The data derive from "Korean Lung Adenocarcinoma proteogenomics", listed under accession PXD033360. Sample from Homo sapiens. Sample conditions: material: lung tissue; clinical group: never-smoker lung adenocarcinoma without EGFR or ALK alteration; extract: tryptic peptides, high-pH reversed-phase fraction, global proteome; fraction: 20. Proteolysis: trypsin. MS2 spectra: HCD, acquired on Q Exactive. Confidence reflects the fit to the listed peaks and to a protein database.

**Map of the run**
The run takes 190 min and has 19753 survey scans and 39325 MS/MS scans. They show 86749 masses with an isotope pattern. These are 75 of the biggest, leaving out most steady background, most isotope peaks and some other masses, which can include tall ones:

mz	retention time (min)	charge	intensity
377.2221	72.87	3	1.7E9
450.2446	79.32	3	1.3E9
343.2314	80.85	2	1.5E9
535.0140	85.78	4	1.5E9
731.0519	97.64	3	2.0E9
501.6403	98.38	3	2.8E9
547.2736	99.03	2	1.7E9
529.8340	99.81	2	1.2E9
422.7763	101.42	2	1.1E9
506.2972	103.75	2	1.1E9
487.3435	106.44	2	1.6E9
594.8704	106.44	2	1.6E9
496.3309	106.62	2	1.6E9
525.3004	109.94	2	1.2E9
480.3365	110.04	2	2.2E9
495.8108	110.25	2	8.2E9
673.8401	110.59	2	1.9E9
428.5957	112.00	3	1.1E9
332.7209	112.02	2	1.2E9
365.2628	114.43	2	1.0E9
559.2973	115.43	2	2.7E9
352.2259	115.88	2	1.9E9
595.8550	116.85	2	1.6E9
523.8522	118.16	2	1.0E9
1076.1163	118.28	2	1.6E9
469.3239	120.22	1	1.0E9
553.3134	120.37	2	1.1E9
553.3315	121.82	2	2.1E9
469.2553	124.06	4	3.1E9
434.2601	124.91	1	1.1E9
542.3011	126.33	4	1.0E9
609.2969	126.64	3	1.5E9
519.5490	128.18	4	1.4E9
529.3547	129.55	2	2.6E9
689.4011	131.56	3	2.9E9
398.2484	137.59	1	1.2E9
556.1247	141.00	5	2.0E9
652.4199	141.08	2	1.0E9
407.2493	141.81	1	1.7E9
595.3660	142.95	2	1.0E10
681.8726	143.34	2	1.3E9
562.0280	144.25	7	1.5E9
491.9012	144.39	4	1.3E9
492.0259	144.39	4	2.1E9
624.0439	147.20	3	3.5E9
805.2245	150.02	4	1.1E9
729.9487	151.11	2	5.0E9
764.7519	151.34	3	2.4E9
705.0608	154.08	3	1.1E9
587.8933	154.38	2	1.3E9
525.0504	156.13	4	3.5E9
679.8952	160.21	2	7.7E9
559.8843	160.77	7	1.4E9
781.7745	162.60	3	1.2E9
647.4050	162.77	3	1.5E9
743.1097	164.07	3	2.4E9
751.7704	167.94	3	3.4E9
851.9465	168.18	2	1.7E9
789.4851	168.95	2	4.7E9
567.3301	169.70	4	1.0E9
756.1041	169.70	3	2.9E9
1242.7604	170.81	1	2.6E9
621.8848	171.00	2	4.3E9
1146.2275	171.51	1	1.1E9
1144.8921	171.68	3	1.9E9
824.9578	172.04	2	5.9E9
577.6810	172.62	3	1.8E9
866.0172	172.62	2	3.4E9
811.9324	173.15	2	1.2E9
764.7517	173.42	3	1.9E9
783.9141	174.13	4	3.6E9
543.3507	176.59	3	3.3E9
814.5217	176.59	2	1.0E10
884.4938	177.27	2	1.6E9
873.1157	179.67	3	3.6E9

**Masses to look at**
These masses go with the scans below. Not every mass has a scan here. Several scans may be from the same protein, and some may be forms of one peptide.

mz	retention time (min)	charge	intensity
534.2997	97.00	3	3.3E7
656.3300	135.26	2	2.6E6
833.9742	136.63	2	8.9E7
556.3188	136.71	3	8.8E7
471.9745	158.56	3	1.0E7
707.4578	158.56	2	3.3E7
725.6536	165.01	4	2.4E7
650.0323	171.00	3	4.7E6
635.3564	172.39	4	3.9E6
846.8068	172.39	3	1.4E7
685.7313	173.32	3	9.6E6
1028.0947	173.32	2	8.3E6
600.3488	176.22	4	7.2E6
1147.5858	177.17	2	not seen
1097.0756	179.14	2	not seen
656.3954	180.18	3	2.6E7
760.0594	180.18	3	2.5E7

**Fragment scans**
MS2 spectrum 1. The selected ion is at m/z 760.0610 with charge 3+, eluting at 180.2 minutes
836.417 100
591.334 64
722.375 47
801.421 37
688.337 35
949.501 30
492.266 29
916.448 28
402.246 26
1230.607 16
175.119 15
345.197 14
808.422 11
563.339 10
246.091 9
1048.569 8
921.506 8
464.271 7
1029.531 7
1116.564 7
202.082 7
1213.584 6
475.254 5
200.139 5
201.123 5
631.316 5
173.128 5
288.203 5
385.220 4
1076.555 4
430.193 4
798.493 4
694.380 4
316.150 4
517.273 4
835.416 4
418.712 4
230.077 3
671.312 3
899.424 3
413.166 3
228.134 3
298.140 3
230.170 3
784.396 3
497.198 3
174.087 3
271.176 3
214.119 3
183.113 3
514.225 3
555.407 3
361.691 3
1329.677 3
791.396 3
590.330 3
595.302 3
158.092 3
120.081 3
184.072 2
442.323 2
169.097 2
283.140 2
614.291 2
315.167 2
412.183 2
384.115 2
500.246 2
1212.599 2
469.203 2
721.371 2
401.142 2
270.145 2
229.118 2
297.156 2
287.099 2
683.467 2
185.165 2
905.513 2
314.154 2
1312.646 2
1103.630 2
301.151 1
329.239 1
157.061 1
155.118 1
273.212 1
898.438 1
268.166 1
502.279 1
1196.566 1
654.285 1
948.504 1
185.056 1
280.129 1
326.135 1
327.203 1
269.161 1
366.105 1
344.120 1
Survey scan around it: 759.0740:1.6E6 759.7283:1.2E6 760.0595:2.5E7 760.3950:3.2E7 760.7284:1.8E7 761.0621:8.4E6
Peak labels: 836.417: b5, 591.334: b3, 722.375: b4, 801.421: y7, 688.337: y6, 949.501: b6, 492.266: b2, 916.448: y8, 402.246: y3, 1230.607: y11, 175.119: y1, 345.197: b1, 808.422: a5, 563.339: a3, 246.091: internal MN, 1048.569: b7, 921.506: a6, 464.271: a2, 1029.531: y9, 1116.564: y10, 202.082: internal NS, 1213.584: y11-NH3, 200.139: internal NL-CO, 201.123: internal SL, 631.316: y5, 173.128: internal SL-CO, 288.203: y2, 385.220: y3-NH3, 430.193: internal NSLD, 694.380: a4, 316.150: internal SLD, 517.273: y4, 835.416: y15-H2O^2, 230.077: internal ND, 671.312: y6-NH3, 899.424: y8-NH3, 228.134: internal NL, 298.140: internal SLD-H2O, 230.170: cleaved tag, 784.396: y7-NH3, 174.087: internal NS-CO, 271.176: y2-NH3, 214.119: internal VN, 183.113: internal SL-H2O, 1329.677: y12, 158.092: y1-NH3, 120.081: imm(F), 184.072: internal NS-H2O, 283.140: internal VNS-H2O, 614.291: y5-NH3, 315.167: internal NSL, 500.246: y4-NH3, 1212.599: y11-H2O, 401.142: internal GNDN, 229.118: internal LD, 297.156: internal NSL-H2O, 287.099: internal GND, 1312.646: y12-NH3, 301.151: internal VNS, 898.438: y8-H2O, 327.203: internal NLV, 344.120: internal NDN
Putative IDs:
- [TMT6plex]-DFVMNLVNSLDIGNDNIR | almost certain
Protein: Collagen alpha-3(VI) chain (COL6A3, P12111)

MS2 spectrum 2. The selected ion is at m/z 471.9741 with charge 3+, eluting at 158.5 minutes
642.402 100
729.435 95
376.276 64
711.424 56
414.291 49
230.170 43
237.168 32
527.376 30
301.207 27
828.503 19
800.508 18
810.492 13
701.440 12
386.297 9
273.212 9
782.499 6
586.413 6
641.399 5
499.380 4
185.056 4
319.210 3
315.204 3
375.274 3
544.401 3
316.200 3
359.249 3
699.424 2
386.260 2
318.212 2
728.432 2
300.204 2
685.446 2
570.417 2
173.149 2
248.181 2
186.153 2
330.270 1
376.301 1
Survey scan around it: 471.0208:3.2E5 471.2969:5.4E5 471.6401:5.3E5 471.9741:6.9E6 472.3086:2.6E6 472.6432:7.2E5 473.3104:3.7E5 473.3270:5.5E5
Peak labels: 642.402: b4, 729.435: b5, 376.276: y1, 711.424: b5-H2O, 414.291: b2, 230.170: cleaved tag, 237.168: y2^2, 527.376: b3, 301.207: b1, 828.503: b6, 800.508: a6, 810.492: b6-H2O, 701.440: a5, 386.297: a2, 273.212: a1, 586.413: y3, 499.380: a3, 359.249: y1-NH3
Putative IDs:
- [TMT6plex]-ALIDSVIPK[TMT6plex] | almost certain
Protein: Caspase-1 (CASP1, P29466) (or a close relative)

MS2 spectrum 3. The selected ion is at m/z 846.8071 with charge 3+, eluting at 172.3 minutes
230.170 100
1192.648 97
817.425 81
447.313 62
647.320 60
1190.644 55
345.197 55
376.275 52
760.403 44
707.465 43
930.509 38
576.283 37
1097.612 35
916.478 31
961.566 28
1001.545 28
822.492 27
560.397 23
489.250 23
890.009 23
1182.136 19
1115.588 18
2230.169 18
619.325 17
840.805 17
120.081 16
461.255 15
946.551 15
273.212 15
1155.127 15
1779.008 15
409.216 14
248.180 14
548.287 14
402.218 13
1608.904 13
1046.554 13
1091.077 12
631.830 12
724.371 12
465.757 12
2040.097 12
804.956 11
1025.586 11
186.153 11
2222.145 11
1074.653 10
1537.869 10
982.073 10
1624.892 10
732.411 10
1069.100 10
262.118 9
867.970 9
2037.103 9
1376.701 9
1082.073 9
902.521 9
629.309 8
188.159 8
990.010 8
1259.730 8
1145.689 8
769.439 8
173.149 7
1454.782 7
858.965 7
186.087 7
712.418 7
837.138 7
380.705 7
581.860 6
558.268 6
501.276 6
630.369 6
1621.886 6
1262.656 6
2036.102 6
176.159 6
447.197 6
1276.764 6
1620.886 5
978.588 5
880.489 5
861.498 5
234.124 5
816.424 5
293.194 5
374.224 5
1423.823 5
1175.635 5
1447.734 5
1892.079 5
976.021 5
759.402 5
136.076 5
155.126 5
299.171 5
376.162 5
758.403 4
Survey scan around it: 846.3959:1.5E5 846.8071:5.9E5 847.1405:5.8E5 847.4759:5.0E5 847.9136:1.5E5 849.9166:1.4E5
Peak labels: 230.170: cleaved tag, 817.425: b7, 447.313: y2, 647.320: b5, 345.197: b1, 376.275: y1, 760.403: b6, 707.465: y4, 930.509: b8, 576.283: b4, 1097.612: y19^2, 916.478: b16^2, 961.566: y6-NH3, 1001.545: b9, 822.492: y5, 560.397: y3, 489.250: b3, 890.009: y14^2, 1115.588: b10, 619.325: a5, 840.805: parent-H2O^3, 120.081: imm(F), 461.255: a3, 946.551: y15^2, 1779.008: y14, 548.287: a4, 402.218: b2, 1608.904: y12, 1046.554: b18^2, 804.956: y12^2, 1025.586: y17^2, 1074.653: y7-NH3, 1537.869: y11, 982.073: y16^2, 732.411: a6, 1069.100: y18^2, 262.118: internal NF, 1376.701: b12, 1082.073: b19^2, 629.309: b5-H2O, 990.010: b17^2, 1259.730: y9-NH3, 1145.689: y8-NH3, 769.439: y11^2, 858.965: b15^2, 186.087: internal AN, 712.418: y10^2, 581.860: y8^2, 558.268: b4-H2O, 630.369: y9-NH3^2, 1262.656: b11, 447.197: internal ANFN, 1276.764: y9, 978.588: y6, 861.498: y13^2, 234.124: internal NF-CO, 374.224: a2, 1423.823: y10, 1447.734: b13, 1892.079: y15, 299.171: internal LAN, 376.162: internal NFN
Putative IDs:
- [TMT6plex]-DGSSALGLANFNAIRDFIAK[TMT6plex] | almost certain
Protein: Collagen alpha-3(VI) chain (COL6A3, P12111)

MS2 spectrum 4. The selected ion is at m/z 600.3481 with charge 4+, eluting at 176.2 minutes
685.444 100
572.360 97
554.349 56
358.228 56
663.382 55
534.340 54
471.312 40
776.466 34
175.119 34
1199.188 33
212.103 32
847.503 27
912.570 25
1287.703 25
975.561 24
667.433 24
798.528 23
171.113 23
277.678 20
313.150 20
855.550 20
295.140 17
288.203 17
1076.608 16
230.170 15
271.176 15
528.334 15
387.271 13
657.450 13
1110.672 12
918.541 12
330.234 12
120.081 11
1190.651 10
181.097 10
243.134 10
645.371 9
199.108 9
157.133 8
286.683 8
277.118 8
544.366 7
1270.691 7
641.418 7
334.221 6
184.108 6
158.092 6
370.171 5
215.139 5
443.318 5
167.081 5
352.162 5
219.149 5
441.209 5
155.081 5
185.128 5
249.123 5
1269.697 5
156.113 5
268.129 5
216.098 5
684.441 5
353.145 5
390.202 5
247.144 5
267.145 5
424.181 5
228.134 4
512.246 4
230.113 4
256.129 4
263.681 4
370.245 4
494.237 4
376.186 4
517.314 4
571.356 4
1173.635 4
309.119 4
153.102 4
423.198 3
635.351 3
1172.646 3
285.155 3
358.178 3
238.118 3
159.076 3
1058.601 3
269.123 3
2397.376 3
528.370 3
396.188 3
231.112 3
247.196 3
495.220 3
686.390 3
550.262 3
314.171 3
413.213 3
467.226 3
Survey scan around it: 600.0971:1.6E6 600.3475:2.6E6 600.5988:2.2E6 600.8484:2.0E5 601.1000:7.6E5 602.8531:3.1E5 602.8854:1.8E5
Peak labels: 685.444: b4, 572.360: b3, 554.349: b3-H2O, 358.228: b1, 663.382: y5, 534.340: y4, 471.312: b2, 776.466: y6, 175.119: y1, 1199.188: parent^2, 212.103: internal PN, 847.503: y7, 912.570: b7, 1287.703: y12, 975.561: y9, 667.433: b4-H2O, 798.528: b5, 171.113: internal LG, 313.150: internal TPN, 855.550: b6, 295.140: internal TPN-H2O, 288.203: y2, 1076.608: y10, 230.170: cleaved tag, 271.176: y2-NH3, 387.271: y3, 657.450: a4, 1110.672: b9, 918.541: y8, 330.234: a1, 120.081: imm(F), 1190.651: y11, 181.097: internal PT-H2O, 243.134: internal LE, 645.371: y5-H2O, 199.108: internal PT, 157.133: internal AL-CO, 277.118: internal EF, 544.366: a3, 1270.691: y12-H2O M+1, 184.108: internal PN-CO, 158.092: y1-NH3, 370.171: internal PNTG, 215.139: internal LT, 443.318: a2, 219.149: internal FV-CO, 441.209: internal PNTGA, 155.081: internal GP, 185.128: internal AL, 249.123: internal EF-CO, 1269.697: y12-H2O, 216.098: internal NT, 390.202: internal LEF, 247.144: internal FV, 228.134: internal LGG, 512.246: internal PNTGAA, 230.113: internal TGA, 256.129: internal GPT, 370.245: y3-NH3, 376.186: internal EFV, 517.314: y4-NH3, 1173.635: y11-NH3, 635.351: y12-H2O^2, 1172.646: y11-H2O, 358.178: internal EFV-H2O, 238.118: internal GPT-H2O, 159.076: internal TG, 1058.601: y10-H2O, 2397.376: parent, 314.171: internal ALE
Putative IDs:
- [TMT6plex]-QLTLLGGPTPNTGAALEFVLR picked at isotope +1 | almost certain
Protein: Collagen alpha-3(VI) chain (COL6A3, P12111)

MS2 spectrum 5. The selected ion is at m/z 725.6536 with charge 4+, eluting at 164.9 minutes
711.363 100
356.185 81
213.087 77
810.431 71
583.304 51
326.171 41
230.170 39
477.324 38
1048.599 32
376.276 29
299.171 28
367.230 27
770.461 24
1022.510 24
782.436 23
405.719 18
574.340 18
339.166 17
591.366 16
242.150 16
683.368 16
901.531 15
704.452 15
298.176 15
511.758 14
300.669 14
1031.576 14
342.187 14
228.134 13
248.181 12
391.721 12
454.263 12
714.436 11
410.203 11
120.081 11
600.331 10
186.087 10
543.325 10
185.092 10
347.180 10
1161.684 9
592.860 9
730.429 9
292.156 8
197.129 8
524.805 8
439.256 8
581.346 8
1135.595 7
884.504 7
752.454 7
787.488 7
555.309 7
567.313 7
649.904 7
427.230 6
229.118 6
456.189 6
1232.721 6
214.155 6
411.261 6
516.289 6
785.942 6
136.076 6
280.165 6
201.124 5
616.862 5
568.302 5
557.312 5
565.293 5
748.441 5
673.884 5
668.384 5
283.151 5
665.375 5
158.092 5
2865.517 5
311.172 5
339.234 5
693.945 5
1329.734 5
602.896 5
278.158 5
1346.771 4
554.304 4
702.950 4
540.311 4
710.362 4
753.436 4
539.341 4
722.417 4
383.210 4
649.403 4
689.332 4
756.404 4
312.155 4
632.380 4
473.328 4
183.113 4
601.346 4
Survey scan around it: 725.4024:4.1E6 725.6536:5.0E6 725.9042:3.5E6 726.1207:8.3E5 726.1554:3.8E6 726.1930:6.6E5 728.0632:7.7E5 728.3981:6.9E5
Peak labels: 711.363: b4, 356.185: b4^2, 213.087: internal PD, 810.431: b5, 583.304: b3, 326.171: internal PDI, 230.170: cleaved tag, 477.324: y2, 1048.599: y7-CH4SO, 376.276: y1, 299.171: internal LNA, 367.230: b1, 1022.510: b7, 782.436: a5, 405.719: b5^2, 574.340: y3-NH3, 591.366: y3, 242.150: internal LQ, 683.368: a4, 901.531: y6-CH4SO, 704.452: y4, 511.758: b7^2, 228.134: internal QV, 454.263: b2, 120.081: imm(F), 186.087: internal NA, 185.092: internal PD-CO, 347.180: b4-H2O^2, 1161.684: y8-CH4SO, 292.156: b3^2, 197.129: internal VP, 439.256: internal PDIL, 1135.595: b8, 787.488: y5-CH4SO, 555.309: a3, 567.313: internal PDILQ, 427.230: internal QLNA, 229.118: internal DI, 1232.721: y9-CH4SO, 214.155: internal LQ-CO, 201.124: internal DI-CO, 568.302: b8^2, 565.293: b3-H2O, 283.151: b3-H2O^2, 158.092: internal NA-CO, 339.234: a1, 1346.771: y10-CH4SO, 312.155: internal VPD
Putative IDs:
- [TMT6plex]-HSEQVPDILQLNAIFNM[Oxidation]LNTK[TMT6plex] | highly likely
Protein: Caspase-1 (CASP1, P29466)

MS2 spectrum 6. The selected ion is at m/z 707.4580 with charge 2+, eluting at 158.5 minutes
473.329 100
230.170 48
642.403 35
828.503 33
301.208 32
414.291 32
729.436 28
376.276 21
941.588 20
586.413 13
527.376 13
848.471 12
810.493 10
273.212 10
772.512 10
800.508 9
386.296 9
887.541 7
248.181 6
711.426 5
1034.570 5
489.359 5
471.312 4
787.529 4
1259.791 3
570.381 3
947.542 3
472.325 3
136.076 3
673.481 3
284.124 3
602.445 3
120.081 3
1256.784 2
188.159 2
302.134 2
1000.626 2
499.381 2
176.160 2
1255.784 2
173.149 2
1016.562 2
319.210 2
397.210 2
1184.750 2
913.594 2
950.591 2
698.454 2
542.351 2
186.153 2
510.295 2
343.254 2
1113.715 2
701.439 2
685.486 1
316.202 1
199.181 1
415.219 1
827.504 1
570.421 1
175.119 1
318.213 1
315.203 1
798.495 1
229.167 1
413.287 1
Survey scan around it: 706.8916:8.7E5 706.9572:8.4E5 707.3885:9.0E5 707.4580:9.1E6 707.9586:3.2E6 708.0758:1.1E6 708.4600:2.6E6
The same neutral mass as scan 2, at another charge and at about the same time. The peaks in common include that scan's b1, b2, b3, b4, b5, b6, y1 and y3.
Peak labels: 473.329: y2, 230.170: cleaved tag, 642.403: b4, 828.503: b6, 301.208: b1, 414.291: b2, 729.436: b5, 376.276: y1, 941.588: b7, 586.413: y3, 527.376: b3, 810.493: b6-H2O, 273.212: a1, 772.512: y5, 800.508: a6, 386.296: a2, 887.541: y6, 711.426: b5-H2O, 284.124: internal DSV-H2O, 302.134: internal DSV, 1000.626: y7, 499.381: a3, 913.594: a7, 698.454: parent-H2O^2, 1113.715: y8, 701.439: a5, 685.486: y4, 415.219: internal IDSV
Putative IDs:
- [TMT6plex]-ALIDSVIPK[TMT6plex] | almost certain
Protein: Caspase-1 (CASP1, P29466) (or a close relative)

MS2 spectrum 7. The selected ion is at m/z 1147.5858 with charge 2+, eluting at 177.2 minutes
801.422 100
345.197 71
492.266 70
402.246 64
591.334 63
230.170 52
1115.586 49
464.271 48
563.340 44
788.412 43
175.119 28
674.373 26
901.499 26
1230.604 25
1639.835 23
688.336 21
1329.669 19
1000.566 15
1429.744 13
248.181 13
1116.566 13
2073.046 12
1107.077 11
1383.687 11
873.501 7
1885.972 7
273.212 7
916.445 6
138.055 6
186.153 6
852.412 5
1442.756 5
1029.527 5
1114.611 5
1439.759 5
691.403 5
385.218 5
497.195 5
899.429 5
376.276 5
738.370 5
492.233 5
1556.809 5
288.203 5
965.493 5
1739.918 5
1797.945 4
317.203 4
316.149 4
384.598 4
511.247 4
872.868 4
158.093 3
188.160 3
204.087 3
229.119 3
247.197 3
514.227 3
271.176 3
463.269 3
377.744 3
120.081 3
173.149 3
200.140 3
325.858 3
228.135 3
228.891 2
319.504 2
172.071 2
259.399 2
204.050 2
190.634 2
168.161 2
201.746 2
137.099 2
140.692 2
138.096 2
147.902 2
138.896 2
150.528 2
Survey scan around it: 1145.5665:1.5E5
Compared with scan 1, this peptide measures about 16.00 Da heavier. Recurring here: scan 1's y3, y6, y7, y8, y9, y10, y11 and y12. Shifted by that mass: scan 1's b4 to 738.370, b5 to 852.412, b6 to 965.493.
Peak labels: 801.422: y7, 345.197: b1, 492.266: b2, 402.246: y3, 591.334: b3, 230.170: cleaved tag, 1115.586: parent-CH4SO^2, 464.271: a2, 563.340: a3, 788.412: b5-CH4SO, 175.119: y1, 674.373: b4-CH4SO, 901.499: b6-CH4SO, 1230.604: y11, 1639.835: y15-CH4SO, 688.336: y6, 1329.669: y12, 1000.566: b7-CH4SO, 1429.744: b11-CH4SO, 1116.566: y10, 1885.972: y17-CH4SO, 916.445: y8, 852.412: b5, 1442.756: y13, 1029.527: y9, 1114.611: b8-CH4SO, 385.218: y3-NH3, 899.429: y8-NH3, 738.370: b4, 1556.809: y14, 288.203: y2, 965.493: b6, 317.203: a1, 316.149: internal SLD, 158.093: y1-NH3, 229.119: internal LD, 271.176: y2-NH3, 120.081: imm(F), 200.140: internal NL-CO, 228.135: internal NL, 172.071: internal GN
Putative IDs:
- [TMT6plex]-DFVM[Oxidation]NLVNSLDIGNDNIR | almost certain
Protein: Collagen alpha-3(VI) chain (COL6A3, P12111)

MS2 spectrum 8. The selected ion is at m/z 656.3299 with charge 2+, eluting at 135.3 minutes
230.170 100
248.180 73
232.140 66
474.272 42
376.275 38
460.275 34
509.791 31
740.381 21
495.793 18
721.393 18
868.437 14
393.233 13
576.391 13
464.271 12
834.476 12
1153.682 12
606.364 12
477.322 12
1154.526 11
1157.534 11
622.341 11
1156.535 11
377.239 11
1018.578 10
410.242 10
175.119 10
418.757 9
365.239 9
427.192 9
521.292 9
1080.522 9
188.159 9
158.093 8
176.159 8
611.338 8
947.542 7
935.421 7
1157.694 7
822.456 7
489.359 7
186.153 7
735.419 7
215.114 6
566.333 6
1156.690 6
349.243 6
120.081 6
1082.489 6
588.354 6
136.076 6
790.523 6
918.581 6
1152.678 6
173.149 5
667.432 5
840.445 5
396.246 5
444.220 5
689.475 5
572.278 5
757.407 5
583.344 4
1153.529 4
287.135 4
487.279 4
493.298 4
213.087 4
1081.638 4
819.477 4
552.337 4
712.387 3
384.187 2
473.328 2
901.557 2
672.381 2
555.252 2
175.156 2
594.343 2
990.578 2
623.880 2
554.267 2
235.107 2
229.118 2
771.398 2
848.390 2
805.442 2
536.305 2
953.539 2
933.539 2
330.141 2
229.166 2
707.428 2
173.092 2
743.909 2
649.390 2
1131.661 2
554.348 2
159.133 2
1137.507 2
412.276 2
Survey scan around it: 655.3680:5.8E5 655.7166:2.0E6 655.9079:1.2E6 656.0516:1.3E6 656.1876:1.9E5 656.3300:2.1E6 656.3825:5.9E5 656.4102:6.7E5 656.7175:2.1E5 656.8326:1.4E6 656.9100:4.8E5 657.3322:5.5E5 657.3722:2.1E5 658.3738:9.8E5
Peak labels: 230.170: cleaved tag, 232.140: y2, 740.381: b4, 868.437: b5, 464.271: b2, 377.239: b1, 175.119: y1, 427.192: y4-NH3, 1080.522: b7, 158.093: y1-NH3, 611.338: b3, 935.421: y8, 215.114: y2-NH3, 349.243: a1, 120.081: imm(F), 840.445: a5, 444.220: y4, 572.278: y5, 583.344: a3, 712.387: a4, 555.252: y5-NH3, 554.267: y5-H2O, 848.390: y7, 330.141: y3-NH3
Putative IDs:
- [TMT6plex]-FSFEQPDGR | almost certain
Protein: Caspase-1 (CASP1, P29466)
Probable second peptide in the scan: [TMT6plex]-YQTLSLK[TMT6plex], 2+, precursor 655.91. Ions: 376.275: y1, 489.359: y2, 521.292: b2, 576.391: y3, 622.341: b3, 689.475: y4, 735.419: b4, 790.523: y5, 822.456: b5, 918.581: y6

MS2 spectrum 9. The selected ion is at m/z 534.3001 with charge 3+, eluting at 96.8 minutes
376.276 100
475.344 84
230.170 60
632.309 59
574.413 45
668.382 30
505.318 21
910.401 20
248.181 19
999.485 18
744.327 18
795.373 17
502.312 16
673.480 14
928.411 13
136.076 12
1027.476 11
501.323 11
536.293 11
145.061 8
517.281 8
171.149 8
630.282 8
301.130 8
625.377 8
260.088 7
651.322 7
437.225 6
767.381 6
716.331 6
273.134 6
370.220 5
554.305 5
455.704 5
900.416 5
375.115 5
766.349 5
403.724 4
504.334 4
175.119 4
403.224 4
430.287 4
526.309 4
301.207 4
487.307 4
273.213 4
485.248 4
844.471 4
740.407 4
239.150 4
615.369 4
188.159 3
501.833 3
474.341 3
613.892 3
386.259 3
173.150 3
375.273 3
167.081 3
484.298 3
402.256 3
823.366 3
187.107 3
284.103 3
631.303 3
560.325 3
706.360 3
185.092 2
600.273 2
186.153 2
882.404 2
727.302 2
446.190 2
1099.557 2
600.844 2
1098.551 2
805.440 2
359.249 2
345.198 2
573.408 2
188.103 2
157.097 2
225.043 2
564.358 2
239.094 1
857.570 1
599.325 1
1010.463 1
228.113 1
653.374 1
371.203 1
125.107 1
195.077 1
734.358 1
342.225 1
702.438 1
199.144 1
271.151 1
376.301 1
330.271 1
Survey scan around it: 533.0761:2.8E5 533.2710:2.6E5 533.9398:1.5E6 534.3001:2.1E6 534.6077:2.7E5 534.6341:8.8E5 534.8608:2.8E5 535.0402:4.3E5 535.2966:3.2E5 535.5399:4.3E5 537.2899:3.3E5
Peak labels: 376.276: y1, 475.344: y2, 230.170: cleaved tag, 574.413: y3, 910.401: b9-H2O, 999.485: a10, 744.327: b7, 673.480: y4, 928.411: b9, 1027.476: b10, 145.061: b2, 171.149: internal VV-CO, 630.282: b6, 260.088: b3, 716.331: a7, 370.220: internal VRN, 455.704: b9-H2O^2, 900.416: a9, 375.115: b4, 485.248: internal DVRN, 613.892: y9^2, 167.081: internal PS-H2O, 823.366: b8-H2O, 187.107: internal SV, 185.092: internal PS, 727.302: b7-NH3, 359.249: y1-NH3, 157.097: internal PS-CO, 564.358: y8^2, 857.570: y6, 1010.463: b10-NH3, 371.203: internal DVR, 199.144: internal VV, 271.151: internal RN
Putative IDs:
- SGDDVRNPSVVVK[TMT6plex] | almost certain
Protein: Collagen alpha-3(VI) chain (COL6A3, P12111)

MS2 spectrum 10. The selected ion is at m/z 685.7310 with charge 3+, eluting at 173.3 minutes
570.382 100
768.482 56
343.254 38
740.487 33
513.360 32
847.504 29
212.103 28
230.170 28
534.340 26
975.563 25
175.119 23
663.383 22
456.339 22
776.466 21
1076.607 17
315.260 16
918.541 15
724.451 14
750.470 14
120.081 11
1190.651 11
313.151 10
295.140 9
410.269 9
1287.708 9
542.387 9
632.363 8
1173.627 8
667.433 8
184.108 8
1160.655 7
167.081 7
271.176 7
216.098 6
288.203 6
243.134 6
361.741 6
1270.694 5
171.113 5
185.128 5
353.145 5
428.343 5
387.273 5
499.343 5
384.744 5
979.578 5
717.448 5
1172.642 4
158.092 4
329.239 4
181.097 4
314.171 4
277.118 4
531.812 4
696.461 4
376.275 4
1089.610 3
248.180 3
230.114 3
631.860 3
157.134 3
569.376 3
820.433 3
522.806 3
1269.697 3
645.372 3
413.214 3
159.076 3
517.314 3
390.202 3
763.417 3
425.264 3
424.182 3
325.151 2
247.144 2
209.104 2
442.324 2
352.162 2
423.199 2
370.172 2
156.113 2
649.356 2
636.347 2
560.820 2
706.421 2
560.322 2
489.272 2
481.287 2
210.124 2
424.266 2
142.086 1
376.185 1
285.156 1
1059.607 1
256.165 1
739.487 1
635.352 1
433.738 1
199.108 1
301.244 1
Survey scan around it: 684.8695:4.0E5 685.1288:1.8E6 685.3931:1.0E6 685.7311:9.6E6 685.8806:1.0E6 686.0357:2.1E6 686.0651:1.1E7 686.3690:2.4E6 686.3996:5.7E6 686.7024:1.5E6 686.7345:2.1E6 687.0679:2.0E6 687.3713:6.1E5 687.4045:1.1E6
Peak labels: 570.382: b4, 768.482: b6, 343.254: b1, 740.487: a6, 513.360: b3, 847.504: y7, 212.103: internal PN, 230.170: cleaved tag, 534.340: y4, 975.563: y9, 175.119: y1, 663.383: y5, 456.339: b2, 776.466: y6, 1076.607: y10, 315.260: a1, 918.541: y8, 750.470: b6-H2O, 120.081: imm(F), 1190.651: y11, 313.151: internal TPN, 295.140: internal TPN-H2O, 1287.708: y12, 542.387: a4, 1173.627: y11-NH3, 667.433: b5, 184.108: internal PN-CO, 271.176: y2-NH3, 216.098: internal NT, 288.203: y2, 243.134: internal LE, 171.113: internal LG, 185.128: internal AL, 428.343: a2, 387.273: y3, 979.578: b8, 1172.642: y11-H2O, 158.092: y1-NH3, 181.097: internal PT-H2O, 314.171: internal ALE, 277.118: internal EF, 230.114: internal TGA, 157.134: internal AL-CO, 1269.697: y12-H2O, 645.372: y5-H2O, 159.076: internal TG, 517.314: y4-NH3, 390.202: internal LEF, 247.144: internal FV, 370.172: internal PNTG, 489.272: internal LEFV, 376.185: internal EFV, 256.165: internal AAL, 635.352: y12-H2O^2, 199.108: internal PT
Putative IDs:
- [TMT6plex]-LLGGPTPNTGAALEFVLR | almost certain
Protein: Collagen alpha-3(VI) chain (COL6A3, P12111)

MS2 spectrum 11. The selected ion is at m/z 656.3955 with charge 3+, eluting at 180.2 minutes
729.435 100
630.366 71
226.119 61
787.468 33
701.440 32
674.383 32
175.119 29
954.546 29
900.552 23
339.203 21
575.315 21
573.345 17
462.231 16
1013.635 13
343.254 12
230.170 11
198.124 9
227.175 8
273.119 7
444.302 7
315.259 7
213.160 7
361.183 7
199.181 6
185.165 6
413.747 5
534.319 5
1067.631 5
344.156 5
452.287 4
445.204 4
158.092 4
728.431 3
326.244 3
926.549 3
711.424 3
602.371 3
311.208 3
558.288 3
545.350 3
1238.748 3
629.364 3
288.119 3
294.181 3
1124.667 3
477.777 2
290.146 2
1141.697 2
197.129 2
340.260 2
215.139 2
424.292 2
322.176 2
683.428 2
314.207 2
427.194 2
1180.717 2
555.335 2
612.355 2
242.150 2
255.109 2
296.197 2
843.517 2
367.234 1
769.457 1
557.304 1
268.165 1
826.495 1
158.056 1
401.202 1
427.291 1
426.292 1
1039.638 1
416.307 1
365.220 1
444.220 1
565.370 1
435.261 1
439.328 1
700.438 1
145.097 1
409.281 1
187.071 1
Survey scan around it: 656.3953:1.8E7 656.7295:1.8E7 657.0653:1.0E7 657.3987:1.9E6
Peak labels: 729.435: b5, 630.366: b4, 226.119: internal PQ, 787.468: y7, 701.440: a5, 674.383: y6, 175.119: y1, 954.546: b7, 900.552: y8, 339.203: internal PQL, 575.315: y5, 573.345: b3, 462.231: y4, 1013.635: y9, 343.254: b1, 230.170: cleaved tag, 198.124: internal PQ-CO, 227.175: internal LL, 273.119: y2-NH3, 444.302: b2, 315.259: a1, 213.160: internal IV, 361.183: y3, 199.181: internal LL-CO, 185.165: internal IV-CO, 1067.631: b8, 344.156: y3-NH3, 452.287: internal PQLL, 445.204: y4-NH3, 158.092: y1-NH3, 326.244: internal LIV, 926.549: a7, 711.424: b5-H2O, 602.371: a4, 558.288: y5-NH3, 545.350: a3, 1238.748: y11, 288.119: internal TEG, 1124.667: y10-NH3, 290.146: y2, 1141.697: y10, 197.129: internal VP, 340.260: internal LLI, 215.139: internal LT, 314.207: internal VLT, 1180.717: b9, 555.335: b3-H2O, 612.355: b4-H2O, 242.150: internal QL, 296.197: internal VLT-H2O, 769.457: y7-H2O, 557.304: y5-H2O, 826.495: b6, 401.202: internal LTAD, 427.291: internal IVLT, 426.292: b2-H2O, 1039.638: a8, 416.307: a2, 444.220: y4-H2O, 565.370: internal PQLLI, 439.328: internal LLIV, 187.071: internal EG
Putative IDs:
- [TMT6plex]-ITEGVPQLLIVLTADR | almost certain
Protein: Collagen alpha-3(VI) chain (COL6A3, P12111)

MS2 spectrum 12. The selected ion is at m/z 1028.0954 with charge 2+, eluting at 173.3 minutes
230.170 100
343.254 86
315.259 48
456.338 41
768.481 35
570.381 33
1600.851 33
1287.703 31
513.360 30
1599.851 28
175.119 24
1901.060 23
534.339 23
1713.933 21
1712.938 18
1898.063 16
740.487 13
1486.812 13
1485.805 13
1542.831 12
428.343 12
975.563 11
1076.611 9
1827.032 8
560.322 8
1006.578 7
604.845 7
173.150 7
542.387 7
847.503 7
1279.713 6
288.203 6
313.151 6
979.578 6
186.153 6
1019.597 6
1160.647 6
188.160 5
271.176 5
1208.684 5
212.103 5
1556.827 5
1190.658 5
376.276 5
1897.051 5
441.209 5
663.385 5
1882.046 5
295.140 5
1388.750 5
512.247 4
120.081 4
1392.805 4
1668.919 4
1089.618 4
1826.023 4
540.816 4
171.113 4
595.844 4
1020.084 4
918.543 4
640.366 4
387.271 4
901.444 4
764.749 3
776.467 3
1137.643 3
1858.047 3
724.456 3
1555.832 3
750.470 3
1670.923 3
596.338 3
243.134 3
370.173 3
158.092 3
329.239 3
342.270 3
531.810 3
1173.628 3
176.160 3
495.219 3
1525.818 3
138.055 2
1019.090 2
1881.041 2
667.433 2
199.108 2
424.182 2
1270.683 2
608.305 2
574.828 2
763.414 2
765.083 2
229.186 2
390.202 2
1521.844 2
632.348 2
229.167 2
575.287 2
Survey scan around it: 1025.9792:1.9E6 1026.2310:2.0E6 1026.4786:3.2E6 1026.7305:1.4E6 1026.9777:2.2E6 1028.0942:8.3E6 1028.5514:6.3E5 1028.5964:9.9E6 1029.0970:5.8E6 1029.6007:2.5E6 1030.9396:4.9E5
The same neutral mass as scan 10, at another charge and at about the same time. Recurring here: scan 10's y5, y6, y7, y8, y9, y10, y11 and y12.
Peak labels: 230.170: cleaved tag, 343.254: b1, 315.259: a1, 456.338: b2, 768.481: b6, 570.381: b4, 1600.851: y16 M+1, 1287.703: y12, 513.360: b3, 1599.851: y16, 175.119: y1, 534.339: y4, 1713.933: y17 M+1, 1712.938: y17, 740.487: a6, 1486.812: y14 M+1, 1485.805: y14, 1542.831: y15, 428.343: a2, 975.563: y9, 1076.611: y10, 542.387: a4, 847.503: y7, 1279.713: b12, 288.203: y2, 313.151: internal TPN, 979.578: b8, 271.176: y2-NH3, 1208.684: b11, 212.103: internal PN, 1190.658: y11, 441.209: internal PNTGA, 663.385: y5, 295.140: internal TPN-H2O, 1388.750: y13, 512.247: internal PNTGAA, 120.081: imm(F), 1392.805: b13, 1668.919: b15, 171.113: internal LG, 918.543: y8, 387.271: y3, 776.467: y6, 1137.643: b10, 750.470: b6-H2O, 243.134: internal LE, 370.173: internal PNTG, 158.092: y1-NH3, 1173.628: y11-NH3, 1019.090: parent-H2O^2, 667.433: b5, 199.108: internal PT, 1270.683: y12-NH3, 390.202: internal LEF, 1521.844: b14
Putative IDs:
- [TMT6plex]-LLGGPTPNTGAALEFVLR | almost certain
Protein: Collagen alpha-3(VI) chain (COL6A3, P12111)

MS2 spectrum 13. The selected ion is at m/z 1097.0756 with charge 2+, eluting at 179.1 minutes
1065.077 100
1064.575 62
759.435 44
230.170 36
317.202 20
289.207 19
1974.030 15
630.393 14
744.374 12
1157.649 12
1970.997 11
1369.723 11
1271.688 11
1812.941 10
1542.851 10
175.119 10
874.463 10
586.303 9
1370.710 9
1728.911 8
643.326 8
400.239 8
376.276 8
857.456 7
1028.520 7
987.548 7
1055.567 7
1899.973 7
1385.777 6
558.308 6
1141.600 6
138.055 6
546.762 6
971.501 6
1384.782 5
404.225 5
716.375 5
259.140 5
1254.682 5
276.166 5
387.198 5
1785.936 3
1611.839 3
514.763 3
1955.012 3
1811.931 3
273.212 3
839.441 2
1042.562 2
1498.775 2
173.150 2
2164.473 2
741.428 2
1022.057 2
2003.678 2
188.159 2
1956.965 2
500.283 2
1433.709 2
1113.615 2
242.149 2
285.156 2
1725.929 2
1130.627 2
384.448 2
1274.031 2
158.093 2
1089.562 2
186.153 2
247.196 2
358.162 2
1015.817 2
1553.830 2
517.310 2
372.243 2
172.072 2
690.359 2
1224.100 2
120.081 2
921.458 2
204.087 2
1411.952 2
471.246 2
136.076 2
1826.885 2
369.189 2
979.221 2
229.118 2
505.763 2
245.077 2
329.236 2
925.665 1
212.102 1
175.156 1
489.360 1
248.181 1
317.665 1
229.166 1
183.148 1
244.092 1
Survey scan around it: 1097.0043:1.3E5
Peak labels: 1065.077: parent-CH4SO^2 M+1, 1064.575: parent-CH4SO^2, 759.435: y6, 230.170: cleaved tag, 317.202: b1, 289.207: a1, 630.393: y5, 744.374: b6-CH4SO, 1157.649: y10, 1369.723: b12-CH4SO, 1271.688: y11, 1542.851: y14, 175.119: y1, 874.463: y7, 586.303: b4-CH4SO, 1728.911: y16, 643.326: b5-CH4SO, 400.239: b2-CH4SO, 857.456: b7-CH4SO, 1028.520: b9-CH4SO, 987.548: y8, 1899.973: b16-NH3, 1385.777: y12 M+1, 1141.600: b10-CH4SO, 971.501: b8-CH4SO, 1384.782: y12, 404.225: y3, 259.140: y2-NH3, 1254.682: b11-CH4SO, 276.166: y2, 387.198: y3-NH3, 1611.839: b14-CH4SO, 741.428: y6-H2O, 500.283: y4-NH3, 1433.709: b12, 285.156: internal ING, 158.093: y1-NH3, 358.162: internal LDE, 517.310: y4, 921.458: b7, 471.246: internal LLDE, 244.092: internal GEG
Putative IDs:
- [TMT6plex]-SM[Oxidation]GEGTINGLLDELLQTR picked at isotope +1 | almost certain
Protein: Caspase-1 (CASP1, P29466) (or a close relative)

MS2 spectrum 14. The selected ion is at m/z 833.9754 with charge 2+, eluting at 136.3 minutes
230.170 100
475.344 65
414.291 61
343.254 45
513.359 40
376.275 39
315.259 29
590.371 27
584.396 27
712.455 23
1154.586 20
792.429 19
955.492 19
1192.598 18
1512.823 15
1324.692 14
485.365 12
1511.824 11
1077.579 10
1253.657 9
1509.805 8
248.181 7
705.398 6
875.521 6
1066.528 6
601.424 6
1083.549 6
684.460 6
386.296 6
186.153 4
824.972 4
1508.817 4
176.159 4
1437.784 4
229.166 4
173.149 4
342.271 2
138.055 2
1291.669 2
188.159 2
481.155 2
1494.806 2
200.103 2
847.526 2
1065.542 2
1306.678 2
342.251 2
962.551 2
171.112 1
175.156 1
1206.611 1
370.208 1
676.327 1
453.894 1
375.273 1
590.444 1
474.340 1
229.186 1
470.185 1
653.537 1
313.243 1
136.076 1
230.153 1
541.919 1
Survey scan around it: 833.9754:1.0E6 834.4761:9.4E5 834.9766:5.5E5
Peak labels: 230.170: cleaved tag, 475.344: y2, 414.291: b2, 343.254: b1, 513.359: b3, 376.275: y1, 315.259: a1, 590.371: y3, 584.396: b4, 712.455: b5, 1154.586: y8, 792.429: y5, 955.492: y6, 1192.598: b9, 1324.692: y10, 485.365: a3, 1077.579: b8, 1253.657: y9, 705.398: y4, 875.521: b6, 1066.528: y7-NH3, 1083.549: y7, 684.460: a5, 386.296: a2, 824.972: parent-H2O^2, 1291.669: b10, 481.155: internal YSDD, 200.103: internal AQ, 847.526: a6, 1065.542: y7-H2O, 1306.678: y10-H2O, 962.551: b7, 171.112: internal AV, 370.208: internal AVAQ, 136.076: imm(Y)
Putative IDs:
- [TMT6plex]-IAVAQYSDDVK[TMT6plex] | almost certain
Protein: Collagen alpha-3(VI) chain (COL6A3, P12111)

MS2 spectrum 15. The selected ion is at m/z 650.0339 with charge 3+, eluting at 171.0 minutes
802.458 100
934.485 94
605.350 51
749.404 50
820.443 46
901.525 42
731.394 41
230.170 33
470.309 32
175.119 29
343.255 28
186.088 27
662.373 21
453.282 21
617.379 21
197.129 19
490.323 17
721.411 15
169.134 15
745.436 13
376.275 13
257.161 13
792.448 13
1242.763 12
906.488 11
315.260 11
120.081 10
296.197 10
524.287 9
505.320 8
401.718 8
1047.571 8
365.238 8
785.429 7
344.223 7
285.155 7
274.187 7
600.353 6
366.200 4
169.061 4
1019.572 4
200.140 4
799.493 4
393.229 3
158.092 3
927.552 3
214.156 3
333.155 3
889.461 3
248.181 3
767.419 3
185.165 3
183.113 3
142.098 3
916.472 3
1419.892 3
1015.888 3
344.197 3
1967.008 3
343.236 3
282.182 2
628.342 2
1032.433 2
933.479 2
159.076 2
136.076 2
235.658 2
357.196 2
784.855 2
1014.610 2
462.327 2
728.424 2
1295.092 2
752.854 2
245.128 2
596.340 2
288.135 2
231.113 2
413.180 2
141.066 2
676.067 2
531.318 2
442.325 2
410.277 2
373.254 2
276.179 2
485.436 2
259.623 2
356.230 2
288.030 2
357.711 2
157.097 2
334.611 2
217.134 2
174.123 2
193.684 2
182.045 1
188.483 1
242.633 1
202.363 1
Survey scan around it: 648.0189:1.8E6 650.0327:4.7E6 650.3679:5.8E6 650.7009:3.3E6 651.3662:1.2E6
Peak labels: 802.458: y7, 934.485: b7, 605.350: b3, 749.404: b5, 820.443: b6, 901.525: y8, 731.394: b5-H2O, 230.170: cleaved tag, 470.309: y4, 175.119: y1, 343.255: b1, 186.088: internal AN, 662.373: b4, 453.282: y4-NH3, 617.379: y5, 197.129: internal PV, 490.323: b2, 721.411: a5, 169.134: internal PV-CO, 745.436: y6, 257.161: y2-NH3, 792.448: a6, 906.488: a7, 315.260: a1, 120.081: imm(F), 296.197: internal PVV, 1047.571: b8, 785.429: y7-NH3, 285.155: internal VGQ, 274.187: y2, 600.353: y11^2, 1019.572: a8, 158.092: y1-NH3, 333.155: internal GQF, 916.472: b7-H2O, 344.197: internal FPV, 159.076: internal SA, 235.658: y4^2, 1014.610: y9, 462.327: a2, 245.128: internal FP, 141.066: internal SA-H2O, 373.254: y3, 356.230: y3-NH3, 157.097: internal VG, 217.134: internal FP-CO
Putative IDs:
- [TMT6plex]-LFDGSANLVGQFPVVR | almost certain
Protein: Collagen alpha-3(VI) chain (COL6A3, P12111)

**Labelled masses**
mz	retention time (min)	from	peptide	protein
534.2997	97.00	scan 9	SGDDVRNPSVVVK[TMT6plex]	COL6A3
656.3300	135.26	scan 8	[TMT6plex]-FSFEQPDGR	CASP1
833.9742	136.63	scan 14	[TMT6plex]-IAVAQYSDDVK[TMT6plex]	COL6A3
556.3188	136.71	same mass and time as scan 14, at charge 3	[TMT6plex]-IAVAQYSDDVK[TMT6plex]	COL6A3
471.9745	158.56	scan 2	[TMT6plex]-ALIDSVIPK[TMT6plex]	CASP1 (or a close relative)
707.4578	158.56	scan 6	[TMT6plex]-ALIDSVIPK[TMT6plex]	CASP1 (or a close relative)
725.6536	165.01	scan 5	[TMT6plex]-HSEQVPDILQLNAIFNM[Oxidation]LNTK[TMT6plex]	CASP1
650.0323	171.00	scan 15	[TMT6plex]-LFDGSANLVGQFPVVR	COL6A3
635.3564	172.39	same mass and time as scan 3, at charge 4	[TMT6plex]-DGSSALGLANFNAIRDFIAK[TMT6plex]	COL6A3
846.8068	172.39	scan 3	[TMT6plex]-DGSSALGLANFNAIRDFIAK[TMT6plex]	COL6A3
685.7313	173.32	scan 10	[TMT6plex]-LLGGPTPNTGAALEFVLR	COL6A3
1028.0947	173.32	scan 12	[TMT6plex]-LLGGPTPNTGAALEFVLR	COL6A3
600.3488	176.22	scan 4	[TMT6plex]-QLTLLGGPTPNTGAALEFVLR picked at isotope +1	COL6A3
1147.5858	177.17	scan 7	[TMT6plex]-DFVM[Oxidation]NLVNSLDIGNDNIR	COL6A3
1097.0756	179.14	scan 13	[TMT6plex]-SM[Oxidation]GEGTINGLLDELLQTR picked at isotope +1	CASP1 (or a close relative)
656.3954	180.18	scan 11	[TMT6plex]-ITEGVPQLLIVLTADR	COL6A3
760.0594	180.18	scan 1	[TMT6plex]-DFVMNLVNSLDIGNDNIR	COL6A3

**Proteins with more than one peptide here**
- Scans 1, 3, 4, 7, 9, 10, 11, 12, 14 and 15: 8 peptides of Collagen alpha-3(VI) chain (COL6A3, P12111). These scans cover residues 451-470, 660-677, 841-856, 875-885, 1097-1117 and 1128-1156 of its 3177 residues.
- Scans 2, 5, 6, 8 and 13: 4 peptides of Caspase-1 (CASP1, P29466). These scans cover residues 16-33, 56-64, 248-268 and 375-383 of its 404 residues. 2 of the peptides could also come from a close relative.